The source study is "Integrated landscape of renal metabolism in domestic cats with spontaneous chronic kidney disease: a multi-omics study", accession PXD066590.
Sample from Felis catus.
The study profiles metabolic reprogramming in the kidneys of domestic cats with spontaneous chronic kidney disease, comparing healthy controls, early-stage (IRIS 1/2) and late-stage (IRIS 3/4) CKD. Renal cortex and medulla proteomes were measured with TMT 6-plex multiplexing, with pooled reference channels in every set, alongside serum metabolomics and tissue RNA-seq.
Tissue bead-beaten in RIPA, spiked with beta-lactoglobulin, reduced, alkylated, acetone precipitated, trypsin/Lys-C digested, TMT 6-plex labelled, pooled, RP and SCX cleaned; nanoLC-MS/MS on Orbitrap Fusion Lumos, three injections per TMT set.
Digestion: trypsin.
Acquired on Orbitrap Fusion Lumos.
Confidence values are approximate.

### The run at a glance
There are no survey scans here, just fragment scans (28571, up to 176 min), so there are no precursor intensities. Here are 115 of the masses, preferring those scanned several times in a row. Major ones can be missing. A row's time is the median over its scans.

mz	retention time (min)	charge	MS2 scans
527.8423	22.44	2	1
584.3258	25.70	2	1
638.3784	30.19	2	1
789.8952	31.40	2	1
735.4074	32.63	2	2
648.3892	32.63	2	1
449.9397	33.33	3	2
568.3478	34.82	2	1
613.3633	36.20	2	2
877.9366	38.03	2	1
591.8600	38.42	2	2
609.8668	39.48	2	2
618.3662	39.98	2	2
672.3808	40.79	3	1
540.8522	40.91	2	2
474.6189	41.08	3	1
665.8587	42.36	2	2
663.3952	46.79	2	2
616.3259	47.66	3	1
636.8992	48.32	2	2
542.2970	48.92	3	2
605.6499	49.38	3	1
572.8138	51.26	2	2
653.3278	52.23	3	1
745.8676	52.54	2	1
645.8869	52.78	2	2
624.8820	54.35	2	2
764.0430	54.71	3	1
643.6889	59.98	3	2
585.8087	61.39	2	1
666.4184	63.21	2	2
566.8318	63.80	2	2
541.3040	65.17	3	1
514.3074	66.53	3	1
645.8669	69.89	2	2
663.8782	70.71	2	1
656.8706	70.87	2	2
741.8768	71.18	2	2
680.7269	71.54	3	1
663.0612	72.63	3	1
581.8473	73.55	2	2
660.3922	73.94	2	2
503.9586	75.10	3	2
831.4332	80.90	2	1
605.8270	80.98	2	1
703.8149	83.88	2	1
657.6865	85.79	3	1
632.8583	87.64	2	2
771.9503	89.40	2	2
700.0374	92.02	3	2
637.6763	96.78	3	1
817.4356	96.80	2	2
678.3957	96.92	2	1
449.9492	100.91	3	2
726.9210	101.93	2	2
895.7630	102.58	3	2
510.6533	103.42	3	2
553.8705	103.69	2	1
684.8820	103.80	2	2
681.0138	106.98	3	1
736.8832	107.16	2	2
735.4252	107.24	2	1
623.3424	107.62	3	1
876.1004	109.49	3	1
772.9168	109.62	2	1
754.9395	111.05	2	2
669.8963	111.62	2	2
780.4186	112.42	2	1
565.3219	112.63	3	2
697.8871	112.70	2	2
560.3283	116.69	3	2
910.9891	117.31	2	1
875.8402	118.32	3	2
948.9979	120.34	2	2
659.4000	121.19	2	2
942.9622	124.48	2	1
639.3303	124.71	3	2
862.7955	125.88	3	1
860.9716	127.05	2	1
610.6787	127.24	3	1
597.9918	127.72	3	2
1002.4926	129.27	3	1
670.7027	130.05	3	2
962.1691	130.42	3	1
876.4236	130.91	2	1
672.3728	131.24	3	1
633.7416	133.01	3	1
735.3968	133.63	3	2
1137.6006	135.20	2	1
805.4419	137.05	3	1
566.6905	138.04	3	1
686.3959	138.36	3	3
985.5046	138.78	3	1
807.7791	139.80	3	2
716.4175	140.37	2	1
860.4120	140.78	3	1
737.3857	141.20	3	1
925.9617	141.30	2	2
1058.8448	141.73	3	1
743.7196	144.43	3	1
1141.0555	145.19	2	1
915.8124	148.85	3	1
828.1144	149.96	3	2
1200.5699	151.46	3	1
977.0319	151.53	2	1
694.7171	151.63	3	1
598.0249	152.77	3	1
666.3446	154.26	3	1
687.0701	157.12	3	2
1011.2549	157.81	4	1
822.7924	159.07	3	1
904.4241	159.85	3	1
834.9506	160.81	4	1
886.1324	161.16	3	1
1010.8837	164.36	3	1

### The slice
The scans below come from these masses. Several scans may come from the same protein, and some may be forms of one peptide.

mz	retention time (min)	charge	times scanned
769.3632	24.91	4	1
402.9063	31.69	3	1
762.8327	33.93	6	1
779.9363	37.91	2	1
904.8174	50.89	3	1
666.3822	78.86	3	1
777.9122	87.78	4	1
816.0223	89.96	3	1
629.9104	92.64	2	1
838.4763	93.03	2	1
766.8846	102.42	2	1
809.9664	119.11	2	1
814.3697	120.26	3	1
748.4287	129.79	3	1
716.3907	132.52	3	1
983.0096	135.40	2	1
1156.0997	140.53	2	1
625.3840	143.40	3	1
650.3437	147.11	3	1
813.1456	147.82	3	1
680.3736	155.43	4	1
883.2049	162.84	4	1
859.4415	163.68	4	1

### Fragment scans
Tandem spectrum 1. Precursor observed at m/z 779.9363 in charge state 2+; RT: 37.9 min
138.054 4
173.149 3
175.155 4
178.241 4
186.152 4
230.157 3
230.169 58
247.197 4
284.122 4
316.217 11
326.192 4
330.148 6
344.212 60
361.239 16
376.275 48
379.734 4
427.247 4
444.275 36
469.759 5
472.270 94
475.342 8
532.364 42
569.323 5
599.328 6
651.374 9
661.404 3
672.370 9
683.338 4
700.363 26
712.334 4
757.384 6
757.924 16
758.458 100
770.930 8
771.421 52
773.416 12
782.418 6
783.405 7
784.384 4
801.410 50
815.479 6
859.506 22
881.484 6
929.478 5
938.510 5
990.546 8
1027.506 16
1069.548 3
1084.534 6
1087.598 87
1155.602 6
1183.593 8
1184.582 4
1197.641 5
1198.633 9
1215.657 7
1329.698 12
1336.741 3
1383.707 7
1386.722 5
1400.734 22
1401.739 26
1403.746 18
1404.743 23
Potential peptides: {"(tmt)-NQPMTPEGVK(tmt)": "very strong, 99%"}
Source protein: Ketoreductase domain-containing protein (HSD17B4, A0ABI7YHU8)
Assigned peaks: 758.46 [y5+], 472.27 [b2+], 1087.60 [y8+], 344.21 [b1+], 230.17 [whole tag], 771.42 [parent-NH3++], 801.41 [b5+], 376.28 [y1+], 532.36 [y3+], 444.28 [a2+], 700.36 [b4+], 859.51 [y6+], 1027.51 [b7+], 773.42 [a5+], 316.22 [a1+], 672.37 [a4+], 1198.63 [y9-NH3+], 770.93 [parent-H2O++], 475.34 [y2+], 1183.59 [b9+], 990.55 [y7+], 1215.66 [y9+], 783.41 [b5-H2O+], 330.15 [internal PMT], 599.33 [y9-H2O++], 1155.60 [a9+], 1084.53 [b8+], 569.32 [b3+], 1197.64 [y9-H2O+], 284.12 [internal PEG], 784.38 [b5-NH3+], 379.73 [y5++], 683.34 [b4-NH3+], 661.40 [y4+]

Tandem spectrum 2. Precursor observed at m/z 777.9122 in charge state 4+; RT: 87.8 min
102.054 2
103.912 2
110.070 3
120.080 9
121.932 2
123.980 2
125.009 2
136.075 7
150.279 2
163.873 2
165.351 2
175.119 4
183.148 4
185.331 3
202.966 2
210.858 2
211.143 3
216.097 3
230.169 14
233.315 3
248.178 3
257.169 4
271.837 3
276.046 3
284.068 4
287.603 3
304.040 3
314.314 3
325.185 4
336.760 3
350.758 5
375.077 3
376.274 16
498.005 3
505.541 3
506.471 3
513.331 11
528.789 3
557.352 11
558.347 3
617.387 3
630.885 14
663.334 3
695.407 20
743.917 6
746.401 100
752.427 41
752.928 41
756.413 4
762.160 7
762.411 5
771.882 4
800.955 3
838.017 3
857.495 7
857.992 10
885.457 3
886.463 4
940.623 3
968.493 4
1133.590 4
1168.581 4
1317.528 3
Potential peptides: {"(tmt)-LK(tmt)PTTNFENPIYAEM(ox)ENEHK(tmt)": "very strong, 99%"}
Source protein: EGF-like domain-containing protein (LRP2, A0ABI8A380)
Assigned peaks: 752.93 [b9++ isotope], 752.43 [b9++], 695.41 [b8++], 376.27 [y1+], 230.17 [whole tag], 630.89 [b7++], 557.35 [b6++], 513.33 [y2+], 857.99 [b11++ isotope], 120.08 [immonium F], 857.50 [b11++], 136.08 [immonium Y], 743.92 [b9-NH3++], 350.76 [b2++], 257.17 [y2++], 325.19 [internal NPI], 1168.58 [b16-NH3++], 968.49 [y6-CH4SO+], 756.41 [y4+], 800.96 [b10++], 885.46 [y5+], 110.07 [immonium H], 102.05 [immonium E]

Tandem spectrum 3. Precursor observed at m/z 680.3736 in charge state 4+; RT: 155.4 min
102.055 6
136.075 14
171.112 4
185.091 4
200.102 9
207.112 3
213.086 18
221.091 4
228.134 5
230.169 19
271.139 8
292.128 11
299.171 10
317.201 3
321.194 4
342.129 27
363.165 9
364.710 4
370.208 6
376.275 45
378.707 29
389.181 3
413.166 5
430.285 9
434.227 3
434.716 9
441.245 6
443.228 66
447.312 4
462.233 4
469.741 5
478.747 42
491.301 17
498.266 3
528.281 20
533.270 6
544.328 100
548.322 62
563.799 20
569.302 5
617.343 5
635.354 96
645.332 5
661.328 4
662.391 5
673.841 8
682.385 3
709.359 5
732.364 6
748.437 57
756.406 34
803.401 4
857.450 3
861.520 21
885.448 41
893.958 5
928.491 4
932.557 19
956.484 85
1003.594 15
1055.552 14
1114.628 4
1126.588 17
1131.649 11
Potential peptides: {"(tmt)-SINPDEAVAYGAAVQAAILSGDK(tmt)": "very strong, 99%"}
Source protein: Heat shock protein family A (Hsp70) member 8 (HSPA8, A0ABI7YYV4)
Assigned peaks: 544.33 [b3+], 635.35 [y4+], 956.48 [b7+], 548.32 [y3+], 748.44 [y5+], 376.28 [y1+], 885.45 [b6+], 756.41 [b5+], 342.13 [internal PDE], 861.52 [y6+], 230.17 [whole tag], 932.56 [y7+], 213.09 [internal PD], 1126.59 [b9+], 491.30 [y2+], 1003.59 [y8+], 1055.55 [b8+], 136.08 [immonium Y], 1131.65 [y9+], 292.13 [internal AYG], 299.17 [internal AVQ], 363.17 [internal AYGA], 200.10 [internal QA], 430.29 [b2+], 271.14 [internal QAA], 102.06 [immonium E], 370.21 [internal AAVQ], 228.13 [internal IN], 413.17 [internal PDEA], 617.34 [y4-H2O+], 928.49 [a7+], 171.11 [internal AV], 185.09 [internal PD-CO], 1114.63 [y9-NH3+], 221.09 [internal YG], 857.45 [a6+], 317.20 [b1+]

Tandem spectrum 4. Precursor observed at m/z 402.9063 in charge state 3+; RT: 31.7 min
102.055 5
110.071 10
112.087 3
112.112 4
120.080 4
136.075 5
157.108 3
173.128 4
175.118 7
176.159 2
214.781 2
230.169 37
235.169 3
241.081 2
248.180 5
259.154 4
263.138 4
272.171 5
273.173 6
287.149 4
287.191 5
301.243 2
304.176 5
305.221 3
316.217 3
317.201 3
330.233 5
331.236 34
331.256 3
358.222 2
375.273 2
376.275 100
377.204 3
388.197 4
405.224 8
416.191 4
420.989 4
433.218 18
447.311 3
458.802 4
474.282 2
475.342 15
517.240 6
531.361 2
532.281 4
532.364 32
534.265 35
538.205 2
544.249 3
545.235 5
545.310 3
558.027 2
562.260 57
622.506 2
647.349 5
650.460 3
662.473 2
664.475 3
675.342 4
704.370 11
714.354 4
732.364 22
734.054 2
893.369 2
Potential peptides: {"RFEELGVK(tmt)": "very strong, 99%"}
Source protein: Lactoylglutathione lyase (GLO1, A0ABI7ZTD3)
Assigned peaks: 376.28 [y1+], 562.26 [b4+], 230.17 [whole tag], 534.27 [a4+], 532.36 [y3+], 732.36 [b6+], 433.22 [b3+], 475.34 [y2+], 704.37 [a6+], 405.22 [a3+], 304.18 [b2+], 647.35 [a5+], 102.06 [immonium E], 545.24 [b4-NH3+], 287.15 [b2-NH3+], 675.34 [b5+], 120.08 [immonium F], 416.19 [b3-NH3+], 714.35 [b6-H2O+], 112.09 [immonium R-NH3], 544.25 [b4-H2O+]

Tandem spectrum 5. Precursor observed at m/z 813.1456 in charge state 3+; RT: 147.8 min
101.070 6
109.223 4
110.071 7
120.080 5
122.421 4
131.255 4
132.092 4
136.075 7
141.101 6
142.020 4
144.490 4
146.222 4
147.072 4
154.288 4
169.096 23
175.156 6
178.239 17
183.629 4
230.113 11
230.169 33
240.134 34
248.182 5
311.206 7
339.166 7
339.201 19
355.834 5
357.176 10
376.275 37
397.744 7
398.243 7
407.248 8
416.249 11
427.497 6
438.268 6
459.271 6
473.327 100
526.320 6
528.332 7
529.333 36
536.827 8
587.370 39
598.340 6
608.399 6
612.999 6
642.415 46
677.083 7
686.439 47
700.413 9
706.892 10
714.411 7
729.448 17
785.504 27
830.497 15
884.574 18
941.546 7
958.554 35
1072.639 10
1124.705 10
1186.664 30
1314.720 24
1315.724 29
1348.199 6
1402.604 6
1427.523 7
Potential peptides: {"(tmt)-WLISTQLDQPAAVVVNPK(tmt)": "very strong, 99%"}
Source protein: EGF-like domain-containing protein (LRP2, A0ABI8A380)
Assigned peaks: 473.33 [y2+], 686.44 [y4+], 642.42 [b3+], 587.37 [y3+], 376.28 [y1+], 529.33 [b2+], 958.55 [b6+], 240.13 [internal PAA], 230.17 [whole tag], 1186.66 [b8+], 1315.72 [b9+ isotope], 785.50 [y5+], 1314.72 [b9+], 169.10 [internal PA], 339.20 [internal PAAV], 884.57 [y6+], 729.45 [b4+], 830.50 [b5+], 230.11 [internal TQ], 416.25 [b1+], 357.18 [internal QLD], 438.27 [internal PAAVV], 101.07 [immonium Q], 141.10 [internal PA-CO]

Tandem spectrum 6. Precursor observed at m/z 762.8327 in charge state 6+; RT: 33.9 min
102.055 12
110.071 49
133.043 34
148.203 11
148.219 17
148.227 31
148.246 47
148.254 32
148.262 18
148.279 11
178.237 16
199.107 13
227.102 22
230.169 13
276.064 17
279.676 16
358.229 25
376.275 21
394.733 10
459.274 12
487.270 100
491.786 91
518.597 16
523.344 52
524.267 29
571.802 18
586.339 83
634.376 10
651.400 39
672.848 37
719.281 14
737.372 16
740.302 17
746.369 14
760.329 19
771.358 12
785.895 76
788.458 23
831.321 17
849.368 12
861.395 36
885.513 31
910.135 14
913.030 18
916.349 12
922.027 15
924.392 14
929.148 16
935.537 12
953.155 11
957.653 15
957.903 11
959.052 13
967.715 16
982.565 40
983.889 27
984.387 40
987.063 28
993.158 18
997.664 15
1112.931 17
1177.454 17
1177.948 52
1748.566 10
Potential peptides: {"(tmt)-QEVC(cam)DGENDC(cam)RDGSDEEEHLC(cam)HTPETTC(cam)PPHQFK(tmt)": "very strong, 99%"}
Source protein: EGF-like domain-containing protein (LRP2, A0ABI8A380)
Assigned peaks: 487.27 [b2+], 491.79 [y6++], 586.34 [b3+], 785.90 [y11++], 523.34 [y2+], 110.07 [immonium H], 982.57 [y6+], 984.39 [b15++ isotope], 651.40 [y3+], 672.85 [y9++], 861.40 [b5+], 133.04 [immonium C(cam)], 885.51 [y5+], 524.27 [y11+++], 983.89 [b15++], 358.23 [b1+], 788.46 [y4+], 227.10 [internal PE], 376.28 [y1+], 571.80 [y7++], 1177.45 [b18++], 1112.93 [b17++], 276.06 [internal C(cam)D], 967.72 [b22+++], 737.37 [y10++], 922.03 [b21+++], 746.37 [b4+], 199.11 [internal TP], 230.17 [whole tag], 459.27 [a2+], 102.06 [immonium E], 634.38 [y3-NH3+], 394.73 [y4++]

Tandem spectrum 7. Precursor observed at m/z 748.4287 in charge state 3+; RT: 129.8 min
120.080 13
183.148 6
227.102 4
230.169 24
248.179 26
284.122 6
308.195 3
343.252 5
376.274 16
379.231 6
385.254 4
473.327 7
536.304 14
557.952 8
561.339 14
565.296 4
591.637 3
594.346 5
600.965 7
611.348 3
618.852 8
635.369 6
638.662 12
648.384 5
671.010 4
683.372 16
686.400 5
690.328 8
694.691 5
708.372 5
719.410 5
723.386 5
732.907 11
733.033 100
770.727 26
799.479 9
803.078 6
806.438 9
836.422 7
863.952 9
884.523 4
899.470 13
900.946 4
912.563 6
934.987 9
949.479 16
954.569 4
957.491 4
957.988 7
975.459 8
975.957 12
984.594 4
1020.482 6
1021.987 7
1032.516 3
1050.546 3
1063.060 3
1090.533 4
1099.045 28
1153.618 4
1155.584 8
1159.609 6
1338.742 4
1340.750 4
Potential peptides: {"(tmt)-QQVTILATPLPEESMK(tmt)": "strong, 90%"}
Source protein: t-SNARE coiled-coil homology domain-containing protein (STX4, A0ABI7XRM1)
Assigned peaks: 230.17 [whole tag], 376.27 [y1+], 949.48 [y6+], 799.48 [b5+], 1159.61 [y8+], 912.56 [b6+], 594.35 [y3+], 723.39 [y4+], 686.40 [b4+]

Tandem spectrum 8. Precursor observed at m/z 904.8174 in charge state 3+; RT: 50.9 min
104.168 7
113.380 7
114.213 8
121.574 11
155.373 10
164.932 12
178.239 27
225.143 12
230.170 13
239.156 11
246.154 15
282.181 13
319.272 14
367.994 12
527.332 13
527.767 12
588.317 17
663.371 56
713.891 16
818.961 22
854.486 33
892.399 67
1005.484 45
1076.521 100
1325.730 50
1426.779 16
Potential peptides: {"(tmt)-TQESC(cam)GIAPLTPSQSPK(tmt)PEAR": "strong, 90%"}
Source protein: Heat shock protein family A (Hsp70) member 12B (HSPA12B, A0ABI8AJT4)
Assigned peaks: 1076.52 [b8+], 892.40 [b6+], 663.37 [y10++], 1325.73 [y10+], 1005.48 [b7+], 854.49 [y14++], 818.96 [y13++], 588.32 [b3+], 713.89 [y11++], 1426.78 [y11+], 246.15 [y2+], 230.17 [whole tag], 282.18 [internal IAP]

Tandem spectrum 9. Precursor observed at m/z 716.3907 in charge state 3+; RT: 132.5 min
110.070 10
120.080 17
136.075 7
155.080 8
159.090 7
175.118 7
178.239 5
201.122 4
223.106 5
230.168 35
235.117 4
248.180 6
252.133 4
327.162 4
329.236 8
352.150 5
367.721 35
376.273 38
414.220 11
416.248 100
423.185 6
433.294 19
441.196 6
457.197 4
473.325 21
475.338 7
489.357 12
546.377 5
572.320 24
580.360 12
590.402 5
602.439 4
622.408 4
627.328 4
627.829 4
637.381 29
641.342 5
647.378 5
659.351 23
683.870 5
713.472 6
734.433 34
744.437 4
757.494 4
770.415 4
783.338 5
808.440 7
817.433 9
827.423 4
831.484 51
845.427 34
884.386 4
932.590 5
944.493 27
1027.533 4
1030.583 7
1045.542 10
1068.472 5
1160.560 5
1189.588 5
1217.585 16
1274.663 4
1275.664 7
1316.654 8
Potential peptides: {"(tmt)-VQDSWVTN(deam)GVPPGFGK(tmt)": "very strong, 98%"}
Source protein: Dimethylglycine dehydrogenase (DMGDH, A0ABI7YBQ1)
Assigned peaks: 416.25 [y6++], 831.48 [y6+], 376.27 [y1+], 367.72 [y5++], 230.17 [whole tag], 734.43 [y5+], 845.43 [b5+], 637.38 [y4+], 944.49 [b6+], 572.32 [b3+], 659.35 [b4+], 433.29 [y2+], 120.08 [immonium F], 1217.59 [b9+], 580.36 [y3+], 1045.54 [b7+], 817.43 [a5+], 155.08 [internal PG], 1316.65 [b10+], 329.24 [b1+], 159.09 [immonium W], 1189.59 [a9+], 641.34 [b4-H2O+], 1160.56 [b8+], 1027.53 [b7-H2O+], 827.42 [b5-H2O+], 201.12 [internal VT], 252.13 [internal PPG]

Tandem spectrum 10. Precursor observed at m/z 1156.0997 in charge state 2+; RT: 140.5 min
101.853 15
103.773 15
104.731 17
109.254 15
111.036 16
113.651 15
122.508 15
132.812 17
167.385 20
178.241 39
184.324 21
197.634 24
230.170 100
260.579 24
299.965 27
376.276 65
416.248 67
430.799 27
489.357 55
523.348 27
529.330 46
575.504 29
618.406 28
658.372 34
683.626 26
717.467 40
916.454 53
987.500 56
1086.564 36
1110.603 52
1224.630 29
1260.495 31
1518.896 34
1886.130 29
Potential peptides: {"(tmt)-WIEEEAVN(deam)GGYDVEIK(tmt) selected as M+1": "strong, 90%"}
Source protein: Dimethylglycine dehydrogenase (DMGDH, A0ABI7YBQ1)
Assigned peaks: 230.17 [whole tag], 416.25 [b1+], 376.28 [y1+], 987.50 [b6+], 489.36 [y2+], 916.45 [b5+], 529.33 [b2+], 717.47 [y4+], 1086.56 [b7+], 658.37 [b3+], 1224.63 [y9+], 618.41 [y3+]

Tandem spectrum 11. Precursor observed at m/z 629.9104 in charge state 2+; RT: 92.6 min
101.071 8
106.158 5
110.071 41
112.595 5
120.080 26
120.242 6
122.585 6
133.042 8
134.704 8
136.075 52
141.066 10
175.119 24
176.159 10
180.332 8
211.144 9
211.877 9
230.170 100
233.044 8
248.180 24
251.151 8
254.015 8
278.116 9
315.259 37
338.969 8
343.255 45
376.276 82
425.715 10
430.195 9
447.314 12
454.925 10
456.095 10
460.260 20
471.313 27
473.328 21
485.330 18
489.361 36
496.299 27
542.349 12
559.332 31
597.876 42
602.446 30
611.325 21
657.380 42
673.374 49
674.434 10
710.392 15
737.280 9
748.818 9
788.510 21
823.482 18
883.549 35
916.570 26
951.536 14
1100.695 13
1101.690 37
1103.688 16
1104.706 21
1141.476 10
Potential peptides: {"(tmt)-IQADILK(tmt)": "very strong, 98%"}
Source protein: Protein GOLM2 (GOLM2, A0ABI8A9S8)
Assigned peaks: 230.17 [whole tag], 376.28 [y1+], 343.26 [b1+], 657.38 [b4+], 315.26 [a1+], 489.36 [y2+], 883.55 [b6+], 602.45 [y3+], 471.31 [b2+], 916.57 [y6+], 788.51 [y5+], 542.35 [b3+], 101.07 [immonium Q]
Probable second peptide in the scan: (tmt)-TEVNYTQLVDLHAR [z=3] - 175.12 [y1+], 460.26 [b2+], 496.30 [y4+], 559.33 [b3+], 611.33 [y5+], 673.37 [b4+], 710.39 [y6+], 823.48 [y7+], 951.54 [y8+]

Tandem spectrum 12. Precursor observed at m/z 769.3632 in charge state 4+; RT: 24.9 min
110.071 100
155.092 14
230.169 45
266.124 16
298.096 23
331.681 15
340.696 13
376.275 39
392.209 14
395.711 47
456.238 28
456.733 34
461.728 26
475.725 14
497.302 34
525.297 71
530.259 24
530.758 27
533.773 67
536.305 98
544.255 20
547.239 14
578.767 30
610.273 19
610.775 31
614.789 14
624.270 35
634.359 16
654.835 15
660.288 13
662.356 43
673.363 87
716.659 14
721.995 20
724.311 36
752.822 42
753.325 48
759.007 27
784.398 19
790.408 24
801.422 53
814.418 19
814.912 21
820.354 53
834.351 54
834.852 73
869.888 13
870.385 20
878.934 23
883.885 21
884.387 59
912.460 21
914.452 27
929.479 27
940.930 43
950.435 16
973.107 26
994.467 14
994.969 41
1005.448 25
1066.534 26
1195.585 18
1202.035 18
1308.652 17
Potential peptides: {"(tmt)-TGHHQC(cam)HC(cam)AEGYVLEHQQHC(cam)K(tmt)": "very strong, 99%"}
Source protein: EGF-like domain-containing protein (LRP2, A0ABI8A380)
Assigned peaks: 110.07 [immonium H], 536.31 [y2+], 673.36 [y3+], 834.85 [b12++ isotope], 525.30 [b3+], 533.77 [y6++], 834.35 [b12++], 801.42 [y4+], 753.33 [b11++ isotope], 395.71 [b5++], 230.17 [whole tag], 662.36 [b4+], 752.82 [b11++], 376.28 [y1+], 724.31 [b10++], 624.27 [b8++], 456.73 [y5-NH3++], 497.30 [a3+], 914.45 [y13++], 929.48 [y5+], 1066.53 [y6+], 790.41 [b5+], 878.93 [y12++], 298.10 [internal C(cam)H], 912.46 [y5-NH3+], 883.89 [b13++], 544.26 [b7++], 814.42 [y11++], 784.40 [y4-NH3+], 1195.59 [y7+], 634.36 [a4+], 266.12 [internal HQ], 950.44 [b6+], 331.68 [b4++], 654.84 [y8++], 994.47 [y14++], 475.73 [b6++]

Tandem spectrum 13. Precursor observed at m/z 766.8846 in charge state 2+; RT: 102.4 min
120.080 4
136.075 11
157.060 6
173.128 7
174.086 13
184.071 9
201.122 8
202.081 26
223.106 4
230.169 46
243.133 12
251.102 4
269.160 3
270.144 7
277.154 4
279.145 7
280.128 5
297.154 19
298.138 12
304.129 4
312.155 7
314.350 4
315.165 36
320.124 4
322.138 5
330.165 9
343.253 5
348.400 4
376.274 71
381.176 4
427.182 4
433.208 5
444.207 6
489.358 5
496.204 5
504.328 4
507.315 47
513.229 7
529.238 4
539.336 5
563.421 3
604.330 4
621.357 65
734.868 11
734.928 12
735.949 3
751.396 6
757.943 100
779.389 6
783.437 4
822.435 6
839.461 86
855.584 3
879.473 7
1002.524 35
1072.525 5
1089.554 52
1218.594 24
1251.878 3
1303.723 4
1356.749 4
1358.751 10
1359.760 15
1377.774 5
Potential peptides: {"NSLESYAFNMK(tmt)": "very strong, 99%"}
Source protein: Heat shock protein family A (Hsp70) member 8 (HSPA8, A0ABI7YYV4)
Assigned peaks: 839.46 [y5+], 376.27 [y1+], 621.36 [y3+], 1089.55 [y7+], 507.32 [y2+], 230.17 [whole tag], 315.17 [b3+], 1002.52 [y6+], 202.08 [b2+], 1218.59 [y8+], 297.15 [b3-H2O+], 174.09 [a2+], 243.13 [internal LE], 298.14 [b3-NH3+], 136.08 [immonium Y], 330.17 [internal SLE], 184.07 [b2-H2O+], 201.12 [internal SL], 312.16 [internal SLE-H2O], 513.23 [b5-H2O+], 173.13 [internal SL-CO], 751.40 [y4-NH3+], 822.44 [y5-NH3+], 444.21 [b4+], 1072.53 [y7-NH3+], 322.14 [internal SYA], 223.11 [internal SY-CO], 604.33 [y3-NH3+], 251.10 [internal SY], 120.08 [immonium F], 304.13 [internal SYA-H2O], 427.18 [b4-NH3+]

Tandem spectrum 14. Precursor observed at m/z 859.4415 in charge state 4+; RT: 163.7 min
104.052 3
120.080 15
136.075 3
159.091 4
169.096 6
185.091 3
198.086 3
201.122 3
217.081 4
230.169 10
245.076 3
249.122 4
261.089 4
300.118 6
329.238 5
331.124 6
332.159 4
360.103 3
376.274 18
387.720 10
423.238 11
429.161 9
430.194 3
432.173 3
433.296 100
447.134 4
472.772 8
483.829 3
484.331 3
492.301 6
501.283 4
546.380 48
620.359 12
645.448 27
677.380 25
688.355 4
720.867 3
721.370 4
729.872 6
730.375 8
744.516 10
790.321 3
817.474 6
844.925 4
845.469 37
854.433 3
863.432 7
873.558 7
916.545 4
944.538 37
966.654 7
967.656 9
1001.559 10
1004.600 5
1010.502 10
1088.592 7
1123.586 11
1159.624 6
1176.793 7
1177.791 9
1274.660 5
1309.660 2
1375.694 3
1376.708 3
Potential peptides: {"(tmt)-VYQGPAVGSADTTFTLSDEDFMEVVLGK(tmt)": "very strong, 99%"}
Source protein: Ketoreductase domain-containing protein (HSD17B4, A0ABI7YHU8)
Assigned peaks: 433.30 [y2+], 546.38 [y3+], 845.47 [b6+], 944.54 [b7+], 645.45 [y4+], 677.38 [b4+], 376.27 [y1+], 120.08 [immonium F], 620.36 [b3+], 1001.56 [b8+], 230.17 [whole tag], 744.52 [y5+], 873.56 [y6+], 1088.59 [b9+], 492.30 [b2+], 331.12 [internal GSAD], 817.47 [a6+], 1159.62 [b10+], 169.10 [internal PA], 1004.60 [y7+], 329.24 [b1+], 1274.66 [b11+], 261.09 [internal ME], 916.55 [a7+], 447.13 [internal SDED], 217.08 [internal DT], 249.12 [internal TF], 1376.71 [b12+ isotope], 104.05 [immonium M], 201.12 [internal LS], 136.08 [immonium Y], 360.10 [internal DED], 245.08 [internal DE], 1375.69 [b12+]

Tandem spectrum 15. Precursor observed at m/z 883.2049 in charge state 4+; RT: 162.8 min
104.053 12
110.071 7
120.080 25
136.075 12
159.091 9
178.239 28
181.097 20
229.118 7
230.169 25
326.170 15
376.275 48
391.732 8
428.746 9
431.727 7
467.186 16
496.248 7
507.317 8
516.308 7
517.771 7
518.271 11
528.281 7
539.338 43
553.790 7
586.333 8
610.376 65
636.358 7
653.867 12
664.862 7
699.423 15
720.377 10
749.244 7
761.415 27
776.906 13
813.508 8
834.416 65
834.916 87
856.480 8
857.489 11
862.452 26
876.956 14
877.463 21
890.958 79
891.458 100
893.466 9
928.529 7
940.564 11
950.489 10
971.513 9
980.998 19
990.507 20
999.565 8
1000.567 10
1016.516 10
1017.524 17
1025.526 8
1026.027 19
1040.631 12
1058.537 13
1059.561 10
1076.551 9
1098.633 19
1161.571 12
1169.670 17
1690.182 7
Potential peptides: {"(tmt)-VADALTQAVAHMDDLPTAM(ox)SALSDLHAYK(tmt)": "very strong, 98%"}
Source protein: Hemoglobin subunit alpha (HBA, P07405) (or a close relative)
Assigned peaks: 891.46 [b15++ isotope], 834.92 [b14++ isotope], 890.96 [b15++], 610.38 [y3+], 834.42 [b14++], 376.28 [y1+], 539.34 [y2+], 230.17 [whole tag], 1098.63 [b9+], 981.00 [b17-H2O++], 1026.03 [b18++ isotope], 1169.67 [b10+], 326.17 [internal DLP], 699.42 [b5+], 776.91 [b13++], 653.87 [b11++], 136.08 [immonium Y], 104.05 [immonium M], 1000.57 [b8+ isotope], 1016.52 [b18-H2O++], 999.57 [b8+], 1025.53 [b18++], 586.33 [b4+], 110.07 [immonium H], 928.53 [b7+]

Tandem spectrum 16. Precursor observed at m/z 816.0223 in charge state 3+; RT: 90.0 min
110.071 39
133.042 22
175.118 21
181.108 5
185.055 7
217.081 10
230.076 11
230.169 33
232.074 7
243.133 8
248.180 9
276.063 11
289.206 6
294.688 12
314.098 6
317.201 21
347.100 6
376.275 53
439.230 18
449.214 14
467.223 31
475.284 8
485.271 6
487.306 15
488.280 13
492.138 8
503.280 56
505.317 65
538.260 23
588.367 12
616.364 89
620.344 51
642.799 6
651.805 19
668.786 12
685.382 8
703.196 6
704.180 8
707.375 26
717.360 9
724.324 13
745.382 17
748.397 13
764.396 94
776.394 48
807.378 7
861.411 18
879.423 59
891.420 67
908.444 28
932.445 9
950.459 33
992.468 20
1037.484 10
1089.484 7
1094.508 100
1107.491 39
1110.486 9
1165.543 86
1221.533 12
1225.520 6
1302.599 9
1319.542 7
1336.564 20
Potential peptides: {"(tmt)-SWLC(cam)DTDNDC(cam)ADGSDEK(tmt)": "very strong, 99%"}
Source protein: EGF-like domain-containing protein (LRP2, A0ABI8A380)
Assigned peaks: 764.40 [y5+], 616.36 [b3+], 891.42 [b5+], 505.32 [y2+], 879.42 [y6+], 503.28 [b2+], 376.28 [y1+], 620.34 [y3+], 776.39 [b4+], 1107.49 [b7+], 950.46 [y7+], 230.17 [whole tag], 467.22 [y7-NH3++], 707.38 [y4+], 133.04 [immonium C(cam)], 317.20 [b1+], 992.47 [b6+], 1336.56 [b9+], 861.41 [y6-H2O+], 487.31 [y2-H2O+], 748.40 [a4+], 588.37 [a3+], 1221.53 [b8+], 276.06 [internal C(cam)D], 230.08 [internal DN], 217.08 [internal DT], 932.45 [y7-H2O+], 1110.49 [y8+], 492.14 [internal C(cam)DTD], 475.28 [a2+], 1319.54 [b9-NH3+], 1089.48 [b7-H2O+], 232.07 [internal C(cam)A], 1225.52 [y9+], 289.21 [a1+], 485.27 [b2-H2O+], 347.10 [internal DC(cam)A]

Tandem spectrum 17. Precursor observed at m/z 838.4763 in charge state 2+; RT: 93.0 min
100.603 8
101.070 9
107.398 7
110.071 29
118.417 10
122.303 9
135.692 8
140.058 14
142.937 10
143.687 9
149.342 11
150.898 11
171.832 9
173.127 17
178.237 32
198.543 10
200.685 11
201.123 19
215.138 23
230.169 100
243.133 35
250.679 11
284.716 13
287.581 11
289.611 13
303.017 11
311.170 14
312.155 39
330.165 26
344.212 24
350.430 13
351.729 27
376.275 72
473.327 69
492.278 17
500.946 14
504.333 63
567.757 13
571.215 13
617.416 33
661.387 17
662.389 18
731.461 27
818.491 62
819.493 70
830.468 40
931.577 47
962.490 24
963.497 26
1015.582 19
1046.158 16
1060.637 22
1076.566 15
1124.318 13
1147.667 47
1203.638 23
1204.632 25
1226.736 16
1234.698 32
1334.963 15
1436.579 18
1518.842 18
Potential peptides: {"(tmt)-NFGIGQ(deam)DIQPK(tmt)": "moderate, 75%", "(tmt)-NFGIGQDIQ(deam)PK(tmt)": "very weak, 15%"}
Positional isomers that this scan does not fully resolve.
Source protein: 60S ribosomal protein L7a (RPL7A, A0ABI7VU21)
Assigned peaks under the best match: 230.17 [whole tag], 376.28 [y1+], 473.33 [y2+], 963.50 [b7+ isotope], 1204.63 [b9+ isotope], 344.21 [b1+], 962.49 [b7+], 1203.64 [b9+], 1015.58 [y7+], 661.39 [b4+], 101.07 [immonium Q]

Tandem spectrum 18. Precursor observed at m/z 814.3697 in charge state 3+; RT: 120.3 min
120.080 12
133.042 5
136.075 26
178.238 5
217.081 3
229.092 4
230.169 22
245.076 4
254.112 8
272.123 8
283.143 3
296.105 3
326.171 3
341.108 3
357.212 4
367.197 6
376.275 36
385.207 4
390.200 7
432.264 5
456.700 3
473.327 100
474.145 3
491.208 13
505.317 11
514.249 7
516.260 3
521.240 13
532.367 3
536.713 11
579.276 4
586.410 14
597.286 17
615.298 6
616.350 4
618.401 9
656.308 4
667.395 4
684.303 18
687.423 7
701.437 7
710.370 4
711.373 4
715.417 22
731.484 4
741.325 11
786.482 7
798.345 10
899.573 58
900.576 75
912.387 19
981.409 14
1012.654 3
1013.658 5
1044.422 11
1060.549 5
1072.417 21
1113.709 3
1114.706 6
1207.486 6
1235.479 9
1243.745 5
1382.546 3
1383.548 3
Potential peptides: {"(tmt)-C(cam)MYGGNC(cam)YFDENDLPK(tmt)": "very strong, 99%"}
Source protein: EGF-like domain-containing protein (LRP2, A0ABI8A380)
Assigned peaks: 473.33 [y2+], 376.28 [y1+], 136.08 [immonium Y], 230.17 [whole tag], 1072.42 [b7+], 912.39 [b6+], 684.30 [b3+], 586.41 [y3+], 521.24 [b2+], 120.08 [immonium F], 741.33 [b4+], 1044.42 [a7+], 798.35 [b5+], 1235.48 [b8+], 390.20 [b1+], 701.44 [y4+], 1207.49 [a8+], 133.04 [immonium C(cam)], 656.31 [a3+], 245.08 [internal DE], 229.09 [internal GGN], 474.15 [internal DEND], 1383.55 [b9+ isotope], 217.08 [internal DE-CO], 326.17 [internal DLP], 1382.55 [b9+]

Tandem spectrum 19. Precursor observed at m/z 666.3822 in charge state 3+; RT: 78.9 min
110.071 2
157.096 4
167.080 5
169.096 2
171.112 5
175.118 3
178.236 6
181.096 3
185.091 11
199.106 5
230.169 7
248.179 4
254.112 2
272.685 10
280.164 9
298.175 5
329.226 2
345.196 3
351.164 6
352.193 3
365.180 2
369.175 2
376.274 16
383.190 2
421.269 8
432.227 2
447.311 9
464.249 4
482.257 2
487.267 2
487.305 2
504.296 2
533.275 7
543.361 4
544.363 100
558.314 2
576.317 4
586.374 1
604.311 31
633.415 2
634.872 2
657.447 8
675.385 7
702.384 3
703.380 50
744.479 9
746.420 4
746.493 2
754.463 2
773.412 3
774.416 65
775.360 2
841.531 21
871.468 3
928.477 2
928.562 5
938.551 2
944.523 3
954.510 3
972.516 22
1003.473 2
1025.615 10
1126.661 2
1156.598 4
Potential peptides: {"(tmt)-DSTAVAPTPSPSLPAK(tmt)": "very strong, 99%"}
Source protein: EGF-like domain-containing protein (LRP2, A0ABI8A380)
Assigned peaks: 544.36 [y3+], 774.42 [b6+], 703.38 [b5+], 604.31 [b4+], 972.52 [b8+], 841.53 [y6+], 376.27 [y1+], 185.09 [internal PS], 272.69 [y3++], 1025.62 [y8+], 447.31 [y2+], 280.16 [internal PSL-H2O], 744.48 [y5+], 657.45 [y4+], 421.27 [y6++], 230.17 [whole tag], 533.28 [b3+], 675.39 [a5+], 298.18 [internal PSL], 167.08 [internal PS-H2O], 199.11 [internal PT], 928.56 [y7+], 171.11 [internal AV], 576.32 [a4+], 157.10 [internal PS-CO], 1156.60 [b10+], 746.42 [a6+], 345.20 [b1+], 871.47 [b7+], 181.10 [internal PT-H2O], 944.52 [a8+], 954.51 [b8-H2O+], 369.18 [internal PSPS], 169.10 [internal AP], 432.23 [b2+], 482.26 [internal PSPSL], 329.23 [y4++], 1126.66 [y9+], 383.19 [internal PTPS]

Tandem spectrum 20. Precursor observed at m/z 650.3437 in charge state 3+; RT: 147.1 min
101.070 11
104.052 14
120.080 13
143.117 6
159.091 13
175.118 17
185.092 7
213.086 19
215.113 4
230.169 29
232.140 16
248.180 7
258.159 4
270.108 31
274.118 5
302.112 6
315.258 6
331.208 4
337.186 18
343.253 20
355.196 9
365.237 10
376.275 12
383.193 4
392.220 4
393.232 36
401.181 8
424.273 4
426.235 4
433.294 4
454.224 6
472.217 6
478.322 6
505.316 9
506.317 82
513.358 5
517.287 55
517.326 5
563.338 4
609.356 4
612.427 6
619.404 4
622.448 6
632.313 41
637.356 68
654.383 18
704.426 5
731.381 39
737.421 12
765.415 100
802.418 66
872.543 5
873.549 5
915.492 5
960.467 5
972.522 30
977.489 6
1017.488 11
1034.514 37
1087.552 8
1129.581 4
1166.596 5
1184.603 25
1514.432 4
Potential peptides: {"(tmt)-YIMQPDGLAVDWVGR": "very strong, 99%"}
Source protein: EGF-like domain-containing protein (LRP2, A0ABI8A380)
Assigned peaks: 765.42 [b4+], 506.32 [b2+], 637.36 [b3+], 802.42 [y7+], 517.29 [y4+], 632.31 [y5+], 731.38 [y6+], 1034.51 [b7+], 393.23 [b1+], 270.11 [internal PDG], 972.52 [y9+], 230.17 [whole tag], 1184.60 [y11+], 213.09 [internal PD], 175.12 [y1+], 232.14 [y2+], 104.05 [immonium M], 159.09 [immonium W], 737.42 [a4+], 101.07 [immonium Q], 1017.49 [b7-NH3+], 365.24 [a1+], 1087.55 [y10+], 401.18 [internal VDW], 185.09 [internal PD-CO], 478.32 [a2+], 302.11 [internal DW], 977.49 [b6+], 472.22 [internal AVDW], 960.47 [b6-NH3+], 1166.60 [y11-H2O+], 274.12 [internal DW-CO], 609.36 [a3+], 215.11 [y2-NH3+], 1129.58 [b8-H2O+], 383.19 [internal PDGL], 331.21 [y3+]

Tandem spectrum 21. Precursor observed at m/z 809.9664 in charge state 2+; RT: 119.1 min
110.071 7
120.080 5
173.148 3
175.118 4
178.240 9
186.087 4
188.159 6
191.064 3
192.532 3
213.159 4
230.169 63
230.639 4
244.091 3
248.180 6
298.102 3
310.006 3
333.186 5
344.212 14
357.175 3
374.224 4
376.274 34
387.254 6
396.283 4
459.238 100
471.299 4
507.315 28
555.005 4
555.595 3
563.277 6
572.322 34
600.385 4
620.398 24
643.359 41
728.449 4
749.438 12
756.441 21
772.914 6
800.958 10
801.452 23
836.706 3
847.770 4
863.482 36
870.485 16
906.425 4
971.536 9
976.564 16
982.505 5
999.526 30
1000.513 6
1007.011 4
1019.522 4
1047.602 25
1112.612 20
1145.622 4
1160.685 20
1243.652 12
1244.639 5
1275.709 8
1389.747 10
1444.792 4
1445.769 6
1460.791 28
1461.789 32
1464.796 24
Potential peptides: {"(tmt)-NDIAINELMK(tmt)": "very strong, 99%"}
Source protein: MPN domain-containing protein (PSMD7, A0ABI7WB74)
Assigned peaks: 459.24 [b2+], 230.17 [whole tag], 643.36 [b4+], 863.48 [y5+], 572.32 [b3+], 376.27 [y1+], 999.53 [b7+], 507.32 [y2+], 1047.60 [y7+], 620.40 [y3+], 801.45 [parent-NH3++], 756.44 [b5+], 1160.69 [y8+], 1112.61 [b8+], 870.49 [b6+], 976.56 [y6+], 344.21 [b1+], 749.44 [y4+], 1243.65 [b9+], 800.96 [parent-H2O++], 971.54 [a7+], 1275.71 [y9+], 982.51 [b7-NH3+], 728.45 [a5+], 357.18 [internal INE], 244.09 [internal NE]

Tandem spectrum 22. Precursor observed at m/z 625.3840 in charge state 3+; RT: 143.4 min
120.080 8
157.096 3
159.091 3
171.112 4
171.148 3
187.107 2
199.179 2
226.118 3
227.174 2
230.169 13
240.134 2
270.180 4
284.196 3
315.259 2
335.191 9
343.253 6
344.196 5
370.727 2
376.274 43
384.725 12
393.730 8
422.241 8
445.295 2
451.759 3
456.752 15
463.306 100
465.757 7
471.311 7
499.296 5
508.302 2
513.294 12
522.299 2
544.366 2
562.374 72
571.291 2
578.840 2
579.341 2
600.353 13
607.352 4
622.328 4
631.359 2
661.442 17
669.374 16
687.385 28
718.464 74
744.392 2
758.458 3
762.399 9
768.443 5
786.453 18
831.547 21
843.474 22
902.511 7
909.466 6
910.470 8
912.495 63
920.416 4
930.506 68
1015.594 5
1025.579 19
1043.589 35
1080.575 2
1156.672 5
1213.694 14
Potential peptides: {"(tmt)-IQESVGSIIGVVSK(tmt)": "very strong, 99%"}
Source protein: Ketoreductase domain-containing protein (HSD17B4, A0ABI7YHU8)
Assigned peaks: 463.31 [y2+], 718.46 [y5+], 562.37 [y3+], 930.51 [b7+], 912.50 [b7-H2O+], 376.27 [y1+], 1043.59 [b8+], 687.39 [b4+], 843.47 [b6+], 831.55 [y6+], 1025.58 [b8-H2O+], 786.45 [b5+], 661.44 [y4+], 669.37 [b4-H2O+], 1213.69 [b10+], 230.17 [whole tag], 600.35 [b3+], 471.31 [b2+], 902.51 [a7+], 343.25 [b1+], 1015.59 [a8+], 768.44 [b5-H2O+], 1156.67 [b9+], 270.18 [internal IGV], 171.11 [internal IG], 758.46 [a5+], 157.10 [internal VG], 284.20 [internal IIG], 187.11 [internal SV], 315.26 [a1+], 544.37 [y3-H2O+], 199.18 [internal II-CO], 445.30 [y2-H2O+], 227.17 [internal II]

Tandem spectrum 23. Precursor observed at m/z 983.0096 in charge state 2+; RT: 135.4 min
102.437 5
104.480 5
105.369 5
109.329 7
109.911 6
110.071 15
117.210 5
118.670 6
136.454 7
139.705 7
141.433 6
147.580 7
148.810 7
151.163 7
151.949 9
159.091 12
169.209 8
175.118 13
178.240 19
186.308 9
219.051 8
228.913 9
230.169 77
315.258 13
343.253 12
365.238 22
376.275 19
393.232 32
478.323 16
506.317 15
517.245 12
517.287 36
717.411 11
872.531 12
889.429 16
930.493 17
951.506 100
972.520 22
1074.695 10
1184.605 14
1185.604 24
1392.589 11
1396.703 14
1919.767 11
Compared with scan 20, the neutral mass is about 16.00 Da heavier. Shared peaks include that scan's b1+, b2+, y1+, y4+, y9+ and y11+.
Potential peptides: {"(tmt)-YIM(ox)QPDGLAVDWVGR": "strong, 90%"}
Source protein: EGF-like domain-containing protein (LRP2, A0ABI8A380)
Assigned peaks: 230.17 [whole tag], 517.29 [y4+], 393.23 [b1+], 972.52 [y9+], 365.24 [a1+], 478.32 [a2+], 506.32 [b2+], 1184.61 [y11+], 175.12 [y1+], 159.09 [immonium W], 717.41 [b4-CH4SO+]

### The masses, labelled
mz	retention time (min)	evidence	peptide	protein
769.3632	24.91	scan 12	(tmt)-TGHHQC(cam)HC(cam)AEGYVLEHQQHC(cam)K(tmt)	LRP2
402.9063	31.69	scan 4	RFEELGVK(tmt)	GLO1
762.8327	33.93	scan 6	(tmt)-QEVC(cam)DGENDC(cam)RDGSDEEEHLC(cam)HTPETTC(cam)PPHQFK(tmt)	LRP2
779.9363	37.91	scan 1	(tmt)-NQPMTPEGVK(tmt)	HSD17B4
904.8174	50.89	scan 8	(tmt)-TQESC(cam)GIAPLTPSQSPK(tmt)PEAR	HSPA12B
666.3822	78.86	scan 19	(tmt)-DSTAVAPTPSPSLPAK(tmt)	LRP2
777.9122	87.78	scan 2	(tmt)-LK(tmt)PTTNFENPIYAEM(ox)ENEHK(tmt)	LRP2
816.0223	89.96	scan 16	(tmt)-SWLC(cam)DTDNDC(cam)ADGSDEK(tmt)	LRP2
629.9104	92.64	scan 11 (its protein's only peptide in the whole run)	(tmt)-IQADILK(tmt)	GOLM2 (rests on one peptide)
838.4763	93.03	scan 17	(tmt)-NFGIGQ(deam)DIQPK(tmt) (site uncertain)	RPL7A
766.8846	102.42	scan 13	NSLESYAFNMK(tmt)	HSPA8
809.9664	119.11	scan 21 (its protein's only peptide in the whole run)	(tmt)-NDIAINELMK(tmt)	PSMD7 (rests on one peptide)
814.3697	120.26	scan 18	(tmt)-C(cam)MYGGNC(cam)YFDENDLPK(tmt)	LRP2
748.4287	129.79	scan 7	(tmt)-QQVTILATPLPEESMK(tmt)	STX4
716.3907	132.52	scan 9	(tmt)-VQDSWVTN(deam)GVPPGFGK(tmt)	DMGDH
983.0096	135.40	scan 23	(tmt)-YIM(ox)QPDGLAVDWVGR	LRP2
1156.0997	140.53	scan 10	(tmt)-WIEEEAVN(deam)GGYDVEIK(tmt) selected as M+1	DMGDH
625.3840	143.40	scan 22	(tmt)-IQESVGSIIGVVSK(tmt)	HSD17B4
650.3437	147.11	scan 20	(tmt)-YIMQPDGLAVDWVGR	LRP2
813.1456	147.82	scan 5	(tmt)-WLISTQLDQPAAVVVNPK(tmt)	LRP2
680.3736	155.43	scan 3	(tmt)-SINPDEAVAYGAAVQAAILSGDK(tmt)	HSPA8
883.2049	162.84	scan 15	(tmt)-VADALTQAVAHMDDLPTAM(ox)SALSDLHAYK(tmt)	HBA (or a close relative)
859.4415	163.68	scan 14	(tmt)-VYQGPAVGSADTTFTLSDEDFMEVVLGK(tmt)	HSD17B4

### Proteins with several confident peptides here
- Scans 1, 14 and 22: 3 peptides of Ketoreductase domain-containing protein (HSD17B4, A0ABI7YHU8). These scans cover residues 261-270, 288-301 and 695-722 of its 756 residues.
- Scans 2, 5, 6, 12, 16, 18, 19, 20 and 23: 8 peptides of EGF-like domain-containing protein (LRP2, A0ABI8A380). These scans cover residues 366-386, 1123-1139, 3048-3081, 4138-4152, 4176-4193, 4381-4396 and 4585-4620 of its 4651 residues.
- Scans 3 and 13: 2 peptides of Heat shock protein family A (Hsp70) member 8 (HSPA8, A0ABI7YYV4). These scans cover residues 371-393 and 549-559 of its 655 residues.
- Scans 9 and 10: 2 peptides of Dimethylglycine dehydrogenase (DMGDH, A0ABI7YBQ1). These scans cover residues 318-333 and 604-619 of its 864 residues.